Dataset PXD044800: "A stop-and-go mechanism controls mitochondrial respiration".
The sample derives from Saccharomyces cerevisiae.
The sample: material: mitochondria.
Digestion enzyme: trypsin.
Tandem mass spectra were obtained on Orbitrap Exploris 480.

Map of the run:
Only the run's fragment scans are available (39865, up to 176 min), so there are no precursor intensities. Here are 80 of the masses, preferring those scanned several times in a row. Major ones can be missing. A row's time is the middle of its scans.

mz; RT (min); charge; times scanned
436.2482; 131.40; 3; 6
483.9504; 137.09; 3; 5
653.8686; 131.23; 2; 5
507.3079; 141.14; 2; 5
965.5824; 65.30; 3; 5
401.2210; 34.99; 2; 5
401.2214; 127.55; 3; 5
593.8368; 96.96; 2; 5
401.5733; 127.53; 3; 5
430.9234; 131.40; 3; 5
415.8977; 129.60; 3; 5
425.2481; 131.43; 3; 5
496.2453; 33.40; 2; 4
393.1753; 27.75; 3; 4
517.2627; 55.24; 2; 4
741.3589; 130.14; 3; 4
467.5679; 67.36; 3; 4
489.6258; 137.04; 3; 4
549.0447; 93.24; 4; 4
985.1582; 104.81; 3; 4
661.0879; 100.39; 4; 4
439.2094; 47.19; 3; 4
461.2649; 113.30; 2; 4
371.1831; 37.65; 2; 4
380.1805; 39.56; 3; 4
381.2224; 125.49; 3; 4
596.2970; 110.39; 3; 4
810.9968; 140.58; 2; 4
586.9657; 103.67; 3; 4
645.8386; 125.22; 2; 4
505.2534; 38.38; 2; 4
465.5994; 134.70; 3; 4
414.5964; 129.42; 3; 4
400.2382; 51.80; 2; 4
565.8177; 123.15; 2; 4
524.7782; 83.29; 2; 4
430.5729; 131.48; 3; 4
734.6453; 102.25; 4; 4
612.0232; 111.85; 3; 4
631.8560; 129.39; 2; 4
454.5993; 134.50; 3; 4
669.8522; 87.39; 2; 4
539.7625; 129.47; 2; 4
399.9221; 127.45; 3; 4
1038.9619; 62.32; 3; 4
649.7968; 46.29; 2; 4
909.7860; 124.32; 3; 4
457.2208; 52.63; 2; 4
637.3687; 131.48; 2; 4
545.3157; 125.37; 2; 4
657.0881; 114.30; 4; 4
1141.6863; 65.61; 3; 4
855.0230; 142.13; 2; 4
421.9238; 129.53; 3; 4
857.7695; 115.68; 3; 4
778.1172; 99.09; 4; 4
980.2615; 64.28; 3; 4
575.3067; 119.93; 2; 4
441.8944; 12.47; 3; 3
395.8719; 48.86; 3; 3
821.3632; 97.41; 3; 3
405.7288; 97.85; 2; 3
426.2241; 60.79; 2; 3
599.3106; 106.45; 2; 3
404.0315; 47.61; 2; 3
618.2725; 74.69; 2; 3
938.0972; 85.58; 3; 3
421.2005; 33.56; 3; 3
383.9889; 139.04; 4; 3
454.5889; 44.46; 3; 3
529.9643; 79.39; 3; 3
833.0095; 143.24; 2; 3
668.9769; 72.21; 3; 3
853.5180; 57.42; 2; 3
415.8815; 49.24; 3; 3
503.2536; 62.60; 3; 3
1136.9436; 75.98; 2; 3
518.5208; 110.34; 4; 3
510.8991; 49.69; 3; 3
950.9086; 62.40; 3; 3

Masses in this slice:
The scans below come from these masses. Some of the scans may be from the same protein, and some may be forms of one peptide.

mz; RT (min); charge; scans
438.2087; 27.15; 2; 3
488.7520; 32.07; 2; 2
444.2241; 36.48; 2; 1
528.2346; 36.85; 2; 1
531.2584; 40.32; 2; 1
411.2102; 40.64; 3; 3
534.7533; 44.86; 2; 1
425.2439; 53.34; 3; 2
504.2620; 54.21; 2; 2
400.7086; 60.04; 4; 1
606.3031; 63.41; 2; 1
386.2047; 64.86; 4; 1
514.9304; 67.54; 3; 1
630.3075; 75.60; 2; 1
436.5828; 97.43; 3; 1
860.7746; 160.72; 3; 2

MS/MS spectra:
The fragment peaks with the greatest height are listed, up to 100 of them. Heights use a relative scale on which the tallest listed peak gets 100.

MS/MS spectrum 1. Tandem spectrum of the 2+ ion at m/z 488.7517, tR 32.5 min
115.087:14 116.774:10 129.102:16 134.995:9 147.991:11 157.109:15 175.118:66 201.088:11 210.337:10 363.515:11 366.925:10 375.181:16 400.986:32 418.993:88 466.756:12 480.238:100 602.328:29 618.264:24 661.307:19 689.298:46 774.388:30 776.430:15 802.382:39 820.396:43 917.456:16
Suggested sequence: RW(diox)ENALR (confidence 0.90)
Source protein: Respiratory supercomplex factor 2, mitochondrial (RCF2, P53721)
Annotation: 157.109 y1-H2O | 175.118 y1 | 375.181 b2 | 480.238 p-NH3 2+ | 602.328 y5 | 618.264 b4 | 661.307 a5 | 689.298 b5 | 774.388 a6 | 802.382 b6 | 820.396 y6

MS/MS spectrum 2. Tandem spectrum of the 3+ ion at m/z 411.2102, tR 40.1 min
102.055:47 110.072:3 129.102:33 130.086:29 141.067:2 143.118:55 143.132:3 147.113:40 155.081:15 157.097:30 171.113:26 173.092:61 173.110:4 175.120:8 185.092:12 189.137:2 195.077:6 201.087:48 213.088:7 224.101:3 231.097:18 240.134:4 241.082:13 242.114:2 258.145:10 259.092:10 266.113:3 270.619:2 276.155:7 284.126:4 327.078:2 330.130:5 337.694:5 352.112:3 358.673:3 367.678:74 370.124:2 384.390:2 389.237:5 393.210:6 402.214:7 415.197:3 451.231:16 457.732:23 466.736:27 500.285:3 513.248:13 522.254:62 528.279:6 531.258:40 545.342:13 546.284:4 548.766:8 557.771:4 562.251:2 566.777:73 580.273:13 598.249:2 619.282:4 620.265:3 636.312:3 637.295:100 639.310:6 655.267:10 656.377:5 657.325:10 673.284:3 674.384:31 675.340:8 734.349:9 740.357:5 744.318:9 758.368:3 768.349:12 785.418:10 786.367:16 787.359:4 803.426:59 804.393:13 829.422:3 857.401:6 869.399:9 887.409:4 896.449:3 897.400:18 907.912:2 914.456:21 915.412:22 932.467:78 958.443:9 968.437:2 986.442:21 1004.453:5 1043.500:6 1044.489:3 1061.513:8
Suggested sequence: VAEEEERLEK (confidence 0.99)
Source protein: Respiratory supercomplex factor 2, mitochondrial (RCF2, P53721)
Annotation: 102.055 imm E | 129.102 y1-H2O | 130.086 y1-NH3 | 143.118 a2 | 147.113 y1 | 171.113 b2 | 173.092 int AE-CO | 201.087 int AE | 231.097 int EE-CO | 241.082 int EE-H2O | 258.145 y2-H2O | 259.092 int EE | 276.155 y2 | 330.130 int AEE | 337.694 y5 2+ | 389.237 y3 | 393.210 y6-H2O 2+ | 402.214 y6 2+ | 415.197 int EER | 457.732 y7-H2O 2+ | 466.736 y7 2+ | 522.254 y8-H2O 2+ | 528.279 int EERL | 531.258 y8 2+ | 545.342 y4 | 557.771 y9-H2O 2+ | 566.777 y9 2+ | 656.377 y5-H2O | 674.384 y5 | 785.418 y6-H2O | 803.426 y6 | 914.456 y7-H2O | 932.467 y7 | 1043.500 y8-H2O | 1044.489 y8-NH3 | 1061.513 y8

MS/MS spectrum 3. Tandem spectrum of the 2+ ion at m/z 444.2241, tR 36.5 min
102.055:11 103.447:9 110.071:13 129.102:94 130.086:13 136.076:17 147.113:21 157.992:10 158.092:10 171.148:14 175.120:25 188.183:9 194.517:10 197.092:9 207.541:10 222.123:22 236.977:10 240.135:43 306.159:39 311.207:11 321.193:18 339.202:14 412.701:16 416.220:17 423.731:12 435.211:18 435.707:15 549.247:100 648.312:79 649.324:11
Suggested sequence: (pyro)-QKVNEMR (confidence 0.95)
Source protein: Respiratory supercomplex factor 2, mitochondrial (RCF2, P53721)
Annotation: 102.055 imm E | 158.092 y1-NH3 | 175.120 y1 | 222.123 b2-H2O | 240.135 b2 | 306.159 y2 | 311.207 a3 | 321.193 b3-H2O | 339.202 b3 | 435.211 p-H2O 2+ | 435.707 p-NH3 2+ | 549.247 y4 | 648.312 y5

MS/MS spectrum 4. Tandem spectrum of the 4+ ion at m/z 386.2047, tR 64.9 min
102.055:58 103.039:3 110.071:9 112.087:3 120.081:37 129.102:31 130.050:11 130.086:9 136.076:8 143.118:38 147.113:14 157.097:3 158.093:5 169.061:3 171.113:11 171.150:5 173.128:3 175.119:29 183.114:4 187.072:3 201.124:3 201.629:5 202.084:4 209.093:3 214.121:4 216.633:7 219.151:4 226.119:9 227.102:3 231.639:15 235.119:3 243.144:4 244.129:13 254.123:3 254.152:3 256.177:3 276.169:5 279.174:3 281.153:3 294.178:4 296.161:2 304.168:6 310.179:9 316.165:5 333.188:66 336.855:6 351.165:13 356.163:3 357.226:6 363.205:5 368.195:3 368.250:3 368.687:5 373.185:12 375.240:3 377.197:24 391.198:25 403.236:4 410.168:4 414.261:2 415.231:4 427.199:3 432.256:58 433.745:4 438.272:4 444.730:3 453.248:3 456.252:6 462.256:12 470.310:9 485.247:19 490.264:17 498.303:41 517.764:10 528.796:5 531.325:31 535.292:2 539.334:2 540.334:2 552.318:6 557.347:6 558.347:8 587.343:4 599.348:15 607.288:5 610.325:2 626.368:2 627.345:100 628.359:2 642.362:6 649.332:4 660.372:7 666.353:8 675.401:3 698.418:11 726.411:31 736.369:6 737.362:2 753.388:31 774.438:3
Suggested sequence: DKFVEGLSNNKYK (confidence 0.99)
Source protein: Respiratory supercomplex factor 2, mitochondrial (RCF2, P53721)
Annotation: 102.055 imm E | 120.081 imm F | 129.102 y1-H2O | 130.086 y1-NH3 | 136.076 imm Y | 147.113 y1 | 226.119 b2-H2O | 227.102 b2-NH3 | 244.129 b2 | 310.179 y2 | 363.205 a3 | 368.195 y6-H2O 2+ | 368.687 y6-NH3 2+ | 373.185 b3-H2O | 375.240 int KFV | 377.197 y6 2+ | 391.198 b3 | 433.745 y7 2+ | 438.272 y3 | 453.248 y8-H2O 2+ | 462.256 y8 2+ | 490.264 b4 | 517.764 y9-H2O 2+ | 535.292 y4-NH3 | 552.318 y4 | 649.332 y5-NH3 | 666.353 y5 | 736.369 y6-NH3 | 753.388 y6

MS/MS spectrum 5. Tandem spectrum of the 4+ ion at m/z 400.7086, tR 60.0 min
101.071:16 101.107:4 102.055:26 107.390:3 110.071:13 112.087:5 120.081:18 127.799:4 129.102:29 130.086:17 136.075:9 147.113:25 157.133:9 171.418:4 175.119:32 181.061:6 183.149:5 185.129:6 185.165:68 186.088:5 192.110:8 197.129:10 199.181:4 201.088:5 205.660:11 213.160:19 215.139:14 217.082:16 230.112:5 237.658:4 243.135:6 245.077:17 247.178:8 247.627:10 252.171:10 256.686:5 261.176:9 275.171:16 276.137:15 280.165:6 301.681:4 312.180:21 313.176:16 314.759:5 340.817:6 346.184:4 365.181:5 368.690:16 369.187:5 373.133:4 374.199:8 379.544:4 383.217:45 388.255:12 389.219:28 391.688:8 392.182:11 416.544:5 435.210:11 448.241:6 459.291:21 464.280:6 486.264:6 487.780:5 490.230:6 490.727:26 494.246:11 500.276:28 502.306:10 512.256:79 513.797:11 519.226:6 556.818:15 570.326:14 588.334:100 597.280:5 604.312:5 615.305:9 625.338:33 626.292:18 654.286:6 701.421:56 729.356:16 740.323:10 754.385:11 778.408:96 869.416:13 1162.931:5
Suggested sequence: M(ox)KILTQDEIEAHR (confidence 0.99)
Source protein: Respiratory supercomplex factor 2, mitochondrial (RCF2, P53721)
Annotation: 101.071 imm Q | 101.107 imm K | 102.055 imm E | 110.071 imm H | 112.087 imm R-NH3 | 175.119 y1 | 192.110 y3 2+ | 247.627 y4-H2O 2+ | 276.137 b2 | 312.180 y2 | 313.176 y5 2+ | 368.690 y6-H2O 2+ | 369.187 y6-NH3 2+ | 373.133 int QDE | 383.217 y3 | 389.219 b3 | 435.210 y7 2+ | 490.230 y8-H2O 2+ | 490.727 y8-NH3 2+ | 494.246 y4-H2O | 502.306 b4 | 512.256 y4 | 625.338 y5 | 754.385 y6 | 869.416 y7
Another precursor seems to contribute: VLEALGAK/2 at m/z 400.75, with 147.113 y1 | 213.160 b2 | 275.171 y3 | 388.255 y4 | 459.291 y5 | 588.334 y6 | 701.421 y7

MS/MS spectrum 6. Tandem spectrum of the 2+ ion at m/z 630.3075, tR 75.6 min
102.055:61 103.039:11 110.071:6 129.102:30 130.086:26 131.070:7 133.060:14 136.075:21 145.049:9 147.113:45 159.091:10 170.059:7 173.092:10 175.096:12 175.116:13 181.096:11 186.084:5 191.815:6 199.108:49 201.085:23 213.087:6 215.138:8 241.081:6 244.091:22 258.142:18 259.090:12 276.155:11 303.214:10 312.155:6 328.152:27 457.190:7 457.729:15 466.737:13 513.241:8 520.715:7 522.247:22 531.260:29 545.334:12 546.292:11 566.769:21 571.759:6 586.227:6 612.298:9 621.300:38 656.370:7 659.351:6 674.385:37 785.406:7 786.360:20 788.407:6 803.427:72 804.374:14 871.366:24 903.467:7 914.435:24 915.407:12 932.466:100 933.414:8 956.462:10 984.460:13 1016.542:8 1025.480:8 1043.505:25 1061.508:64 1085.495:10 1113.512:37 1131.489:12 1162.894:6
Relative to scan 2, this peptide measures about 27.99 Da heavier. Shared peaks include that scan's y4, y5, y6, y7, y7 2+, y8, y8 2+ and y9 2+. Shifted by that mass: that scan's b2 to 199.108.
Suggested sequence: (fo)-VAEEEERLEK (confidence 0.85) / anything else (confidence 0.15)
Source protein: Respiratory supercomplex factor 2, mitochondrial (RCF2, P53721)
Annotation: 102.055 imm E | 129.102 y1-H2O | 130.086 y1-NH3 | 147.113 y1 | 173.092 int AE-CO | 181.096 b2-H2O | 199.108 b2 | 201.085 int AE | 241.081 int EE-H2O | 258.142 y2-H2O | 259.090 int EE | 276.155 y2 | 328.152 b3 | 457.190 b4 | 457.729 y7-H2O 2+ | 466.737 y7 2+ | 522.247 y8-H2O 2+ | 531.260 y8 2+ | 545.334 y4 | 566.769 y9 2+ | 586.227 b5 | 621.300 p-H2O 2+ | 656.370 y5-H2O | 674.385 y5 | 785.406 y6-H2O | 803.427 y6 | 871.366 b7 | 932.466 y7 | 956.462 a8 | 984.460 b8 | 1043.505 y8-H2O | 1061.508 y8 | 1113.512 b9

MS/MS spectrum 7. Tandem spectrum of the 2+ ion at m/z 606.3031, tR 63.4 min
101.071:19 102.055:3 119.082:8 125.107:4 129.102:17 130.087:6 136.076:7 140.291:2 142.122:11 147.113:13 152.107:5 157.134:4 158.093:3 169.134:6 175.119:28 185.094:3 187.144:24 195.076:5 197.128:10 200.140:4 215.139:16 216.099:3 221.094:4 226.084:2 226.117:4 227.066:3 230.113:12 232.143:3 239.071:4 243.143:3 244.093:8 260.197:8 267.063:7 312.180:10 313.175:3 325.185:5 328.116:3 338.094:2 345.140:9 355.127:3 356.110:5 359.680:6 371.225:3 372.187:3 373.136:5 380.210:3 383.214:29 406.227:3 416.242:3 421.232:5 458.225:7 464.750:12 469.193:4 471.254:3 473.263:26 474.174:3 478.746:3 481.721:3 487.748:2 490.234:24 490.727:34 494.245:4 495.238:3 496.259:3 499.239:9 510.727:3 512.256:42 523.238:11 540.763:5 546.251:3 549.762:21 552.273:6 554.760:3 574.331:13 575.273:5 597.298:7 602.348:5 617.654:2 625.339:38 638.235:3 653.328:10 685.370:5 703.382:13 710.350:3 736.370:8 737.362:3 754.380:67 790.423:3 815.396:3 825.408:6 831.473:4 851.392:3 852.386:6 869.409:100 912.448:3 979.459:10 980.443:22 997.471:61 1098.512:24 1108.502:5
Relative to scan 5, this peptide measures about 388.21 Da lighter. Shared peaks include that scan's y1, y2, y3, y4, y5, y5 2+, y6 and y7.
Suggested sequence: LTQDEIEAHR (confidence 0.99)
Source protein: Respiratory supercomplex factor 2, mitochondrial (RCF2, P53721)
Annotation: 101.071 imm Q | 102.055 imm E | 158.093 y1-NH3 | 175.119 y1 | 187.144 a2 | 197.128 b2-H2O | 215.139 b2 | 216.099 int QD-CO | 230.113 int TQ | 244.093 int QD | 312.180 y2 | 313.175 y5 2+ | 325.185 b3-H2O | 345.140 int TQD | 355.127 int QDE-H2O | 373.136 int QDE | 383.214 y3 | 458.225 b4 | 490.234 y8-H2O 2+ | 490.727 y8-NH3 2+ | 494.245 y4-H2O | 495.238 y4-NH3 | 499.239 y8 2+ | 512.256 y4 | 540.763 y9-H2O 2+ | 549.762 y9 2+ | 597.298 p-H2O 2+ | 625.339 y5 | 736.370 y6-H2O | 737.362 y6-NH3 | 754.380 y6 | 851.392 y7-H2O | 852.386 y7-NH3 | 869.409 y7 | 979.459 y8-H2O | 980.443 y8-NH3 | 997.471 y8 | 1098.512 y9

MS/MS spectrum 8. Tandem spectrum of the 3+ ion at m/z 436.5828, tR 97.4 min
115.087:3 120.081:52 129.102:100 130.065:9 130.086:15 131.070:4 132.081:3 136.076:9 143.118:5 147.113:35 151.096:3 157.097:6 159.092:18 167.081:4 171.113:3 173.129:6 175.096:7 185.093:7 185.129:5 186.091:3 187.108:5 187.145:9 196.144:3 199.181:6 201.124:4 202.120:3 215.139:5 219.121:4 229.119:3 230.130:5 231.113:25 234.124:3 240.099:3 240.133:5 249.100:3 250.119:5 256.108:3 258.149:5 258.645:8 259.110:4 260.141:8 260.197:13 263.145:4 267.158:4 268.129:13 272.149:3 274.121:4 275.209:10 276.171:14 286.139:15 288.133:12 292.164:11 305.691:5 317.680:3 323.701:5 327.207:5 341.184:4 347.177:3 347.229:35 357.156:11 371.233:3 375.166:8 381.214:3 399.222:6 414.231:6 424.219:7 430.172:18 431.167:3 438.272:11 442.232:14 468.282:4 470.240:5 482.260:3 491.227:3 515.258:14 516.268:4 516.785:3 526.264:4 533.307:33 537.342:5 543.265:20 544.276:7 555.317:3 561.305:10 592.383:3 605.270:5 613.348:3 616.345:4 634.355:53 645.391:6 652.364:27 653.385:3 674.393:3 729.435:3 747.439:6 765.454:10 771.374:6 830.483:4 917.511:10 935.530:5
Suggested sequence: FKPSTLTWSIK (confidence 0.99)
Source protein: Respiratory supercomplex factor 2, mitochondrial (RCF2, P53721)
Annotation: 120.081 imm F | 129.102 y1-H2O | 130.086 y1-NH3 | 147.113 y1 | 159.092 imm W | 258.149 y4-H2O 2+ | 258.645 y4-NH3 2+ | 260.197 y2 | 267.158 y4 2+ | 268.129 int PST-H2O | 272.149 b5-H2O 2+ | 276.171 b2 | 286.139 int PST | 317.680 y5 2+ | 347.229 y3 | 357.156 int TWS-H2O | 375.166 int TWS | 399.222 int PSTL | 414.231 int KPST | 516.268 b9-NH3 2+ | 516.785 y9 2+ | 533.307 y4 | 544.276 b5-NH3 | 561.305 b5 | 616.345 y5-H2O | 634.355 y5 | 674.393 b6 | 729.435 y6-H2O | 747.439 y6 | 830.483 y7-H2O | 917.511 y8-H2O

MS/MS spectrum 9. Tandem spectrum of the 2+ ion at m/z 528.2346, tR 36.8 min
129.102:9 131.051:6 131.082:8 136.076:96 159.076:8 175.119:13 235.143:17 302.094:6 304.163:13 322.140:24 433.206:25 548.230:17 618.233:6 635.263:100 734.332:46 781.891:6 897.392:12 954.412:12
Suggested sequence: TGYVSN(deam)EER (confidence 0.98)
Source protein: Respiratory supercomplex factor 2, mitochondrial (RCF2, P53721)
Annotation: 131.082 a2 | 136.076 imm Y | 159.076 b2 | 175.119 y1 | 304.163 y2 | 322.140 b3 | 433.206 y3 | 548.230 y4 | 618.233 y5-NH3 | 635.263 y5 | 734.332 y6 | 897.392 y7 | 954.412 y8

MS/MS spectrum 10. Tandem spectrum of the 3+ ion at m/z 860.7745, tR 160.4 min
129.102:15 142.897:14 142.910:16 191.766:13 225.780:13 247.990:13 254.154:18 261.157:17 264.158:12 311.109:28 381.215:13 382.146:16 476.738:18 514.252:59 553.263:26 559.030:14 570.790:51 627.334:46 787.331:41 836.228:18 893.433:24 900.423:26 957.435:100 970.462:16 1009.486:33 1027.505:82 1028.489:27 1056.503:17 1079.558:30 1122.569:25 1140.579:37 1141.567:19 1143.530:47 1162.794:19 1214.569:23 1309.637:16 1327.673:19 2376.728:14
Suggested sequence: M(ox)YAQFITVGLLLASVGLSM(ox)YENK (confidence 0.99)
Source protein: Respiratory supercomplex factor 2, mitochondrial (RCF2, P53721)
Annotation: 129.102 y1-H2O | 261.157 y2 | 311.109 b2 | 382.146 b3 | 553.263 y4 | 787.331 y6 | 893.433 y8-CH4SO | 900.423 y7 | 957.435 y8 | 970.462 b8 | 1009.486 b9-H2O | 1027.505 b9 | 1056.503 y9 | 1122.569 b10-H2O | 1140.579 b10 | 1143.530 y10 | 1214.569 y11 | 1309.637 y12-H2O | 1327.673 y12

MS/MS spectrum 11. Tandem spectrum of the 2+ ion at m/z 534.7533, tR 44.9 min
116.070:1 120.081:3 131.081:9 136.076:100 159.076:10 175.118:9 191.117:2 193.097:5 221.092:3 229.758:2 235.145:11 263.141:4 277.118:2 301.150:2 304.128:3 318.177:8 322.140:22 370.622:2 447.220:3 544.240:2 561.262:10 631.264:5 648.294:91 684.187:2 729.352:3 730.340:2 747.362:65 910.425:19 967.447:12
Compared with scan 9, this peptide measures about 13.04 Da heavier. The peaks in common include that scan's b2, b3 and y1. Shifted by that mass: scan 9's y4 to 561.262, y5 to 648.294, y6 to 747.362, y7 to 910.425, y8 to 967.447.
Suggested sequence: TGYVSNEE(me)R (confidence 0.90)
Source protein: Respiratory supercomplex factor 2, mitochondrial (RCF2, P53721)
Annotation: 131.081 a2 | 136.076 imm Y | 159.076 b2 | 175.118 y1 | 193.097 int GY-CO | 221.092 int GY | 235.145 int YV-CO | 263.141 int YV | 301.150 y2-NH3 | 304.128 b3-H2O | 318.177 y2 | 322.140 b3 | 447.220 y3 | 544.240 y4-NH3 | 561.262 y4 | 631.264 y5-NH3 | 648.294 y5 | 729.352 y6-H2O | 730.340 y6-NH3 | 747.362 y6 | 910.425 y7 | 967.447 y8

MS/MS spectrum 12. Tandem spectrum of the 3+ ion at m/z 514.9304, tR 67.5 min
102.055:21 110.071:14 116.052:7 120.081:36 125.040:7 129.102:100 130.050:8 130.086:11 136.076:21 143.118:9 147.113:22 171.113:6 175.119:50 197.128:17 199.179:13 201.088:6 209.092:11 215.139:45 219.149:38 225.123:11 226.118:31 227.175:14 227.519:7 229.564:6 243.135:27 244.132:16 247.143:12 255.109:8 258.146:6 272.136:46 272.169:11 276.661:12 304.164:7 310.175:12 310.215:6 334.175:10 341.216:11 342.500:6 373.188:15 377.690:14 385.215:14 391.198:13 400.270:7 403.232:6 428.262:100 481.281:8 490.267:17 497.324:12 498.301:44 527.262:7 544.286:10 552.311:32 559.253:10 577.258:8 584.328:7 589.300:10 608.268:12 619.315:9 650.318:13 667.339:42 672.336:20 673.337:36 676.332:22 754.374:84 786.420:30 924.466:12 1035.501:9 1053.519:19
Compared with scan 4, this peptide measures about 0.98 Da heavier. Recurring here: scan 4's b2, b3, b4, y1, y2 and y4. Shifted by that mass, divided by the ion's charge: scan 4's y5 to 667.339, y6 to 754.374, y6 2+ to 377.690.
Suggested sequence: DKFVEGLSN(deam)NKYK (confidence 0.95)
Source protein: Respiratory supercomplex factor 2, mitochondrial (RCF2, P53721)
Annotation: 102.055 imm E | 120.081 imm F | 129.102 y1-H2O | 130.086 y1-NH3 | 136.076 imm Y | 147.113 y1 | 226.118 b2-H2O | 244.132 b2 | 258.146 int GLS | 276.661 y4 2+ | 310.175 y2 | 334.175 y5 2+ | 373.188 b3-H2O | 377.690 y6 2+ | 391.198 b3 | 490.267 b4 | 527.262 y9 2+ | 552.311 y4 | 619.315 b5 | 650.318 y5-NH3 | 667.339 y5 | 676.332 b6 | 754.374 y6 | 924.466 y8 | 1035.501 y9-H2O | 1053.519 y9

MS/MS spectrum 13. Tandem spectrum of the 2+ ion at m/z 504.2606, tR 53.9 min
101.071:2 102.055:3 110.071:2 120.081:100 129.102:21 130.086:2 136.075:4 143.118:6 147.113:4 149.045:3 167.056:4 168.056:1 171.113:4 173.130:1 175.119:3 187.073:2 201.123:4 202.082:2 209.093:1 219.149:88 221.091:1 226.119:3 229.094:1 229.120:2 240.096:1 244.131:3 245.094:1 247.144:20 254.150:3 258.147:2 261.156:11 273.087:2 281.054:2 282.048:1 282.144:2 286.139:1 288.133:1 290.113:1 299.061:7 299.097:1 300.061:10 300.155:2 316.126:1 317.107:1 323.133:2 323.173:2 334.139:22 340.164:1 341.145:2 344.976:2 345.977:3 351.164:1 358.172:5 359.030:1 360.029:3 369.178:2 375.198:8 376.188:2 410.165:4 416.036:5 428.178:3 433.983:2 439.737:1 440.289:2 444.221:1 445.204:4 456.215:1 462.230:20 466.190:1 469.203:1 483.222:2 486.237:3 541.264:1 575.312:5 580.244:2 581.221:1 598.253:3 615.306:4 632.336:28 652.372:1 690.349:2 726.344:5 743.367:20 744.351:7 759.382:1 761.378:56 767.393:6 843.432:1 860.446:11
Suggested sequence: FVEGLSNNK (confidence 0.99)
Source protein: Respiratory supercomplex factor 2, mitochondrial (RCF2, P53721)
Annotation: 102.055 imm E | 120.081 imm F | 129.102 y1-H2O | 130.086 y1-NH3 | 143.118 int GL-CO | 147.113 y1 | 171.113 int GL | 173.130 int LS-CO | 187.073 int EG | 201.123 int LS | 202.082 int SN | 219.149 a2 | 229.094 int NN | 229.120 int VE | 244.131 y2-NH3 | 247.144 b2 | 258.147 int GLS | 261.156 y2 | 282.144 int EGL-H2O | 286.139 int VEG | 300.155 int EGL | 316.126 int SNN | 358.172 b3-H2O | 375.198 y3 | 376.188 b3 | 444.221 y4-H2O | 445.204 y4-NH3 | 462.230 y4 | 575.312 y5 | 632.336 y6 | 743.367 y7-H2O | 744.351 y7-NH3 | 761.378 y7 | 860.446 y8

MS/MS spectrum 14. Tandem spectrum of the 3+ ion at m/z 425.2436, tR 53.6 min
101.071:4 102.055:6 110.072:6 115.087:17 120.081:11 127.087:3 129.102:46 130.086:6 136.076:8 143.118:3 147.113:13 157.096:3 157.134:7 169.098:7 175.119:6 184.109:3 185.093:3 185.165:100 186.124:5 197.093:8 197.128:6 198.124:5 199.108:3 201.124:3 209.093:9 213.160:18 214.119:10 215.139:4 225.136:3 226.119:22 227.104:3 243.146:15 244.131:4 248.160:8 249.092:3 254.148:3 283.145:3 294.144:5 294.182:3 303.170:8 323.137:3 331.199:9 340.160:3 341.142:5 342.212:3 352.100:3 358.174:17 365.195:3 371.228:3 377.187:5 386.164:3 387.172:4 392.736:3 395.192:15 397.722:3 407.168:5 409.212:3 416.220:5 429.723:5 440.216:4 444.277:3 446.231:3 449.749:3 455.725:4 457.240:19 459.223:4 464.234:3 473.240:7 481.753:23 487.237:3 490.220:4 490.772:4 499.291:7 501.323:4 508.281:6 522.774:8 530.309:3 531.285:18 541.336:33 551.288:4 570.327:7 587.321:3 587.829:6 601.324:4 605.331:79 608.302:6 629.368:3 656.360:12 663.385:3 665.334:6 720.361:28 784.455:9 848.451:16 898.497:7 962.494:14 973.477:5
Suggested sequence: VIVNKDPIM(ox)TK (confidence 0.99)
Source protein: Respiratory supercomplex factor 2, mitochondrial (RCF2, P53721)
Annotation: 129.102 y1-H2O | 130.086 y1-NH3 | 147.113 y1 | 185.165 a2 | 186.124 int VN-CO | 213.160 b2 | 214.119 int VN | 243.146 int NK | 244.131 int KD | 248.160 y2 | 249.092 int M(ox)T | 303.170 y5 2+ | 331.199 y3-CH4SO | 342.212 int VNK | 358.174 int NKD | 377.187 y3-H2O | 395.192 y3 | 416.220 y7-NH3 2+ | 449.749 y8-CH4SO 2+ | 457.240 int VNKD | 459.223 int PIM(ox)T | 473.240 y8-NH3 2+ | 481.753 y8 2+ | 499.291 y9-CH4SO 2+ | 508.281 y4 | 522.774 y9-NH3 2+ | 531.285 y9 2+ | 541.336 y5-CH4SO | 587.321 y5-H2O | 587.829 y10 2+ | 605.331 y5 | 656.360 y6-CH4SO | 720.361 y6 | 784.455 y7-CH4SO | 848.451 y7 | 898.497 y8-CH4SO | 962.494 y8

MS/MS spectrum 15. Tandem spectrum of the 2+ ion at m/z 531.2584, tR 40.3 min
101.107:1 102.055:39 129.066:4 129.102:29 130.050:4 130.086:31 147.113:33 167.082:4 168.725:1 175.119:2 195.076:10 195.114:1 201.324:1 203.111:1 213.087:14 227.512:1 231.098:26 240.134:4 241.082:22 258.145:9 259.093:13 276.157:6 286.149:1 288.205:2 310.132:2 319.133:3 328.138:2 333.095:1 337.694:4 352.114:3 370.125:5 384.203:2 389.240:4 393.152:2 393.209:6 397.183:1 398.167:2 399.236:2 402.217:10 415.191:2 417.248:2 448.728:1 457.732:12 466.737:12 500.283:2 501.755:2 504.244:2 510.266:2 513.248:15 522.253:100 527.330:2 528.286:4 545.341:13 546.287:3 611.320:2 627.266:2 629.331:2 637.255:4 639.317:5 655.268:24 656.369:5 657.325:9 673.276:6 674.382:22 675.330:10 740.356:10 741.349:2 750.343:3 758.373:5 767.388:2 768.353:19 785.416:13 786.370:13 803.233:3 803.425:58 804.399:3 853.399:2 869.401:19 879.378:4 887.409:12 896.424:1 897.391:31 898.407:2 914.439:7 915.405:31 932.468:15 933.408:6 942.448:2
Relative to scan 2, the neutral mass is about 170.11 Da lighter. Recurring here: that scan's y3, y4, y5, y5 2+, y6, y6 2+, y7 and y7 2+.
Suggested sequence: EEEERLEK (confidence 0.99)
Source protein: Respiratory supercomplex factor 2, mitochondrial (RCF2, P53721) (or a close relative)
Annotation: 101.107 imm K | 102.055 a1 | 129.102 y1-H2O | 130.086 y1-NH3 | 147.113 y1 | 231.098 a2 | 241.082 b2-H2O | 258.145 y2-H2O | 259.093 b2 | 276.157 y2 | 286.149 int ER | 328.138 b5-H2O 2+ | 337.694 y5 2+ | 370.125 b3-H2O | 389.240 y3 | 393.209 y6-H2O 2+ | 397.183 int EER-H2O | 399.236 int ERL | 402.217 y6 2+ | 415.191 int EER | 457.732 y7-H2O 2+ | 466.737 y7 2+ | 522.253 p-H2O 2+ | 527.330 y4-H2O | 545.341 y4 | 655.268 b5-H2O | 656.369 y5-H2O | 673.276 b5 | 674.382 y5 | 758.373 a6 | 768.353 b6-H2O | 785.416 y6-H2O | 786.370 b6 | 803.425 y6 | 887.409 a7 | 897.391 b7-H2O | 915.405 b7 | 932.468 y7

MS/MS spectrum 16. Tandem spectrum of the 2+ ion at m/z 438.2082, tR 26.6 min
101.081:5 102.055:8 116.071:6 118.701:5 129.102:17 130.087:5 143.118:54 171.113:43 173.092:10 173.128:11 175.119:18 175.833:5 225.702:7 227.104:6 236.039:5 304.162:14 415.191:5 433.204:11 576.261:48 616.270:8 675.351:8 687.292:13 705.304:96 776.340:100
Against scan 2, the neutral mass is about 356.21 Da lighter. Shared peaks include that scan's b2. Moved by the same mass: that scan's y7 to 576.261 (y4 here), y8 to 705.304 (y5 here).
Suggested sequence: VAEE(me)EER (confidence 0.90)
Source protein: Respiratory supercomplex factor 2, mitochondrial (RCF2, P53721)
Annotation: 102.055 imm E | 143.118 a2 | 171.113 b2 | 175.119 y1 | 304.162 y2 | 415.191 y3-H2O | 433.204 y3 | 576.261 y4 | 687.292 y5-H2O | 705.304 y5 | 776.340 y6

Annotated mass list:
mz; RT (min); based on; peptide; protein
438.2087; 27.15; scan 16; VAEE(me)EER; RCF2
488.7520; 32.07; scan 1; RW(diox)ENALR; RCF2
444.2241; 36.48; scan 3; (pyro)-QKVNEMR; RCF2
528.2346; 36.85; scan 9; TGYVSN(deam)EER; RCF2
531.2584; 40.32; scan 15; EEEERLEK; RCF2 (or a close relative)
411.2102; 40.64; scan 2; VAEEEERLEK; RCF2
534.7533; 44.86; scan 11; TGYVSNEE(me)R; RCF2
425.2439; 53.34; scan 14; VIVNKDPIM(ox)TK; RCF2
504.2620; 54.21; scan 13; FVEGLSNNK; RCF2
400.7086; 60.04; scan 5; M(ox)KILTQDEIEAHR; RCF2
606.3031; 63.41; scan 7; LTQDEIEAHR; RCF2
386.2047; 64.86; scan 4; DKFVEGLSNNKYK; RCF2
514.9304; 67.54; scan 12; DKFVEGLSN(deam)NKYK; RCF2
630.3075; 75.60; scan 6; (fo)-VAEEEERLEK; RCF2
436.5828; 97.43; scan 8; FKPSTLTWSIK; RCF2
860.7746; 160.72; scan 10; M(ox)YAQFITVGLLLASVGLSM(ox)YENK; RCF2

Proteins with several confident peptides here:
- Scans 1, 2, 3, 4, 5, 6, 7, 8, 9, 10, 11, 12, 13, 14, 15 and 16: 13 peptides of Respiratory supercomplex factor 2, mitochondrial (RCF2, P53721). These scans cover residues 1-13, 45-55, 106-118, 133-143, 152-174, 180-203 and 208-216 of its 224 residues. 1 of the peptides could also come from a close relative.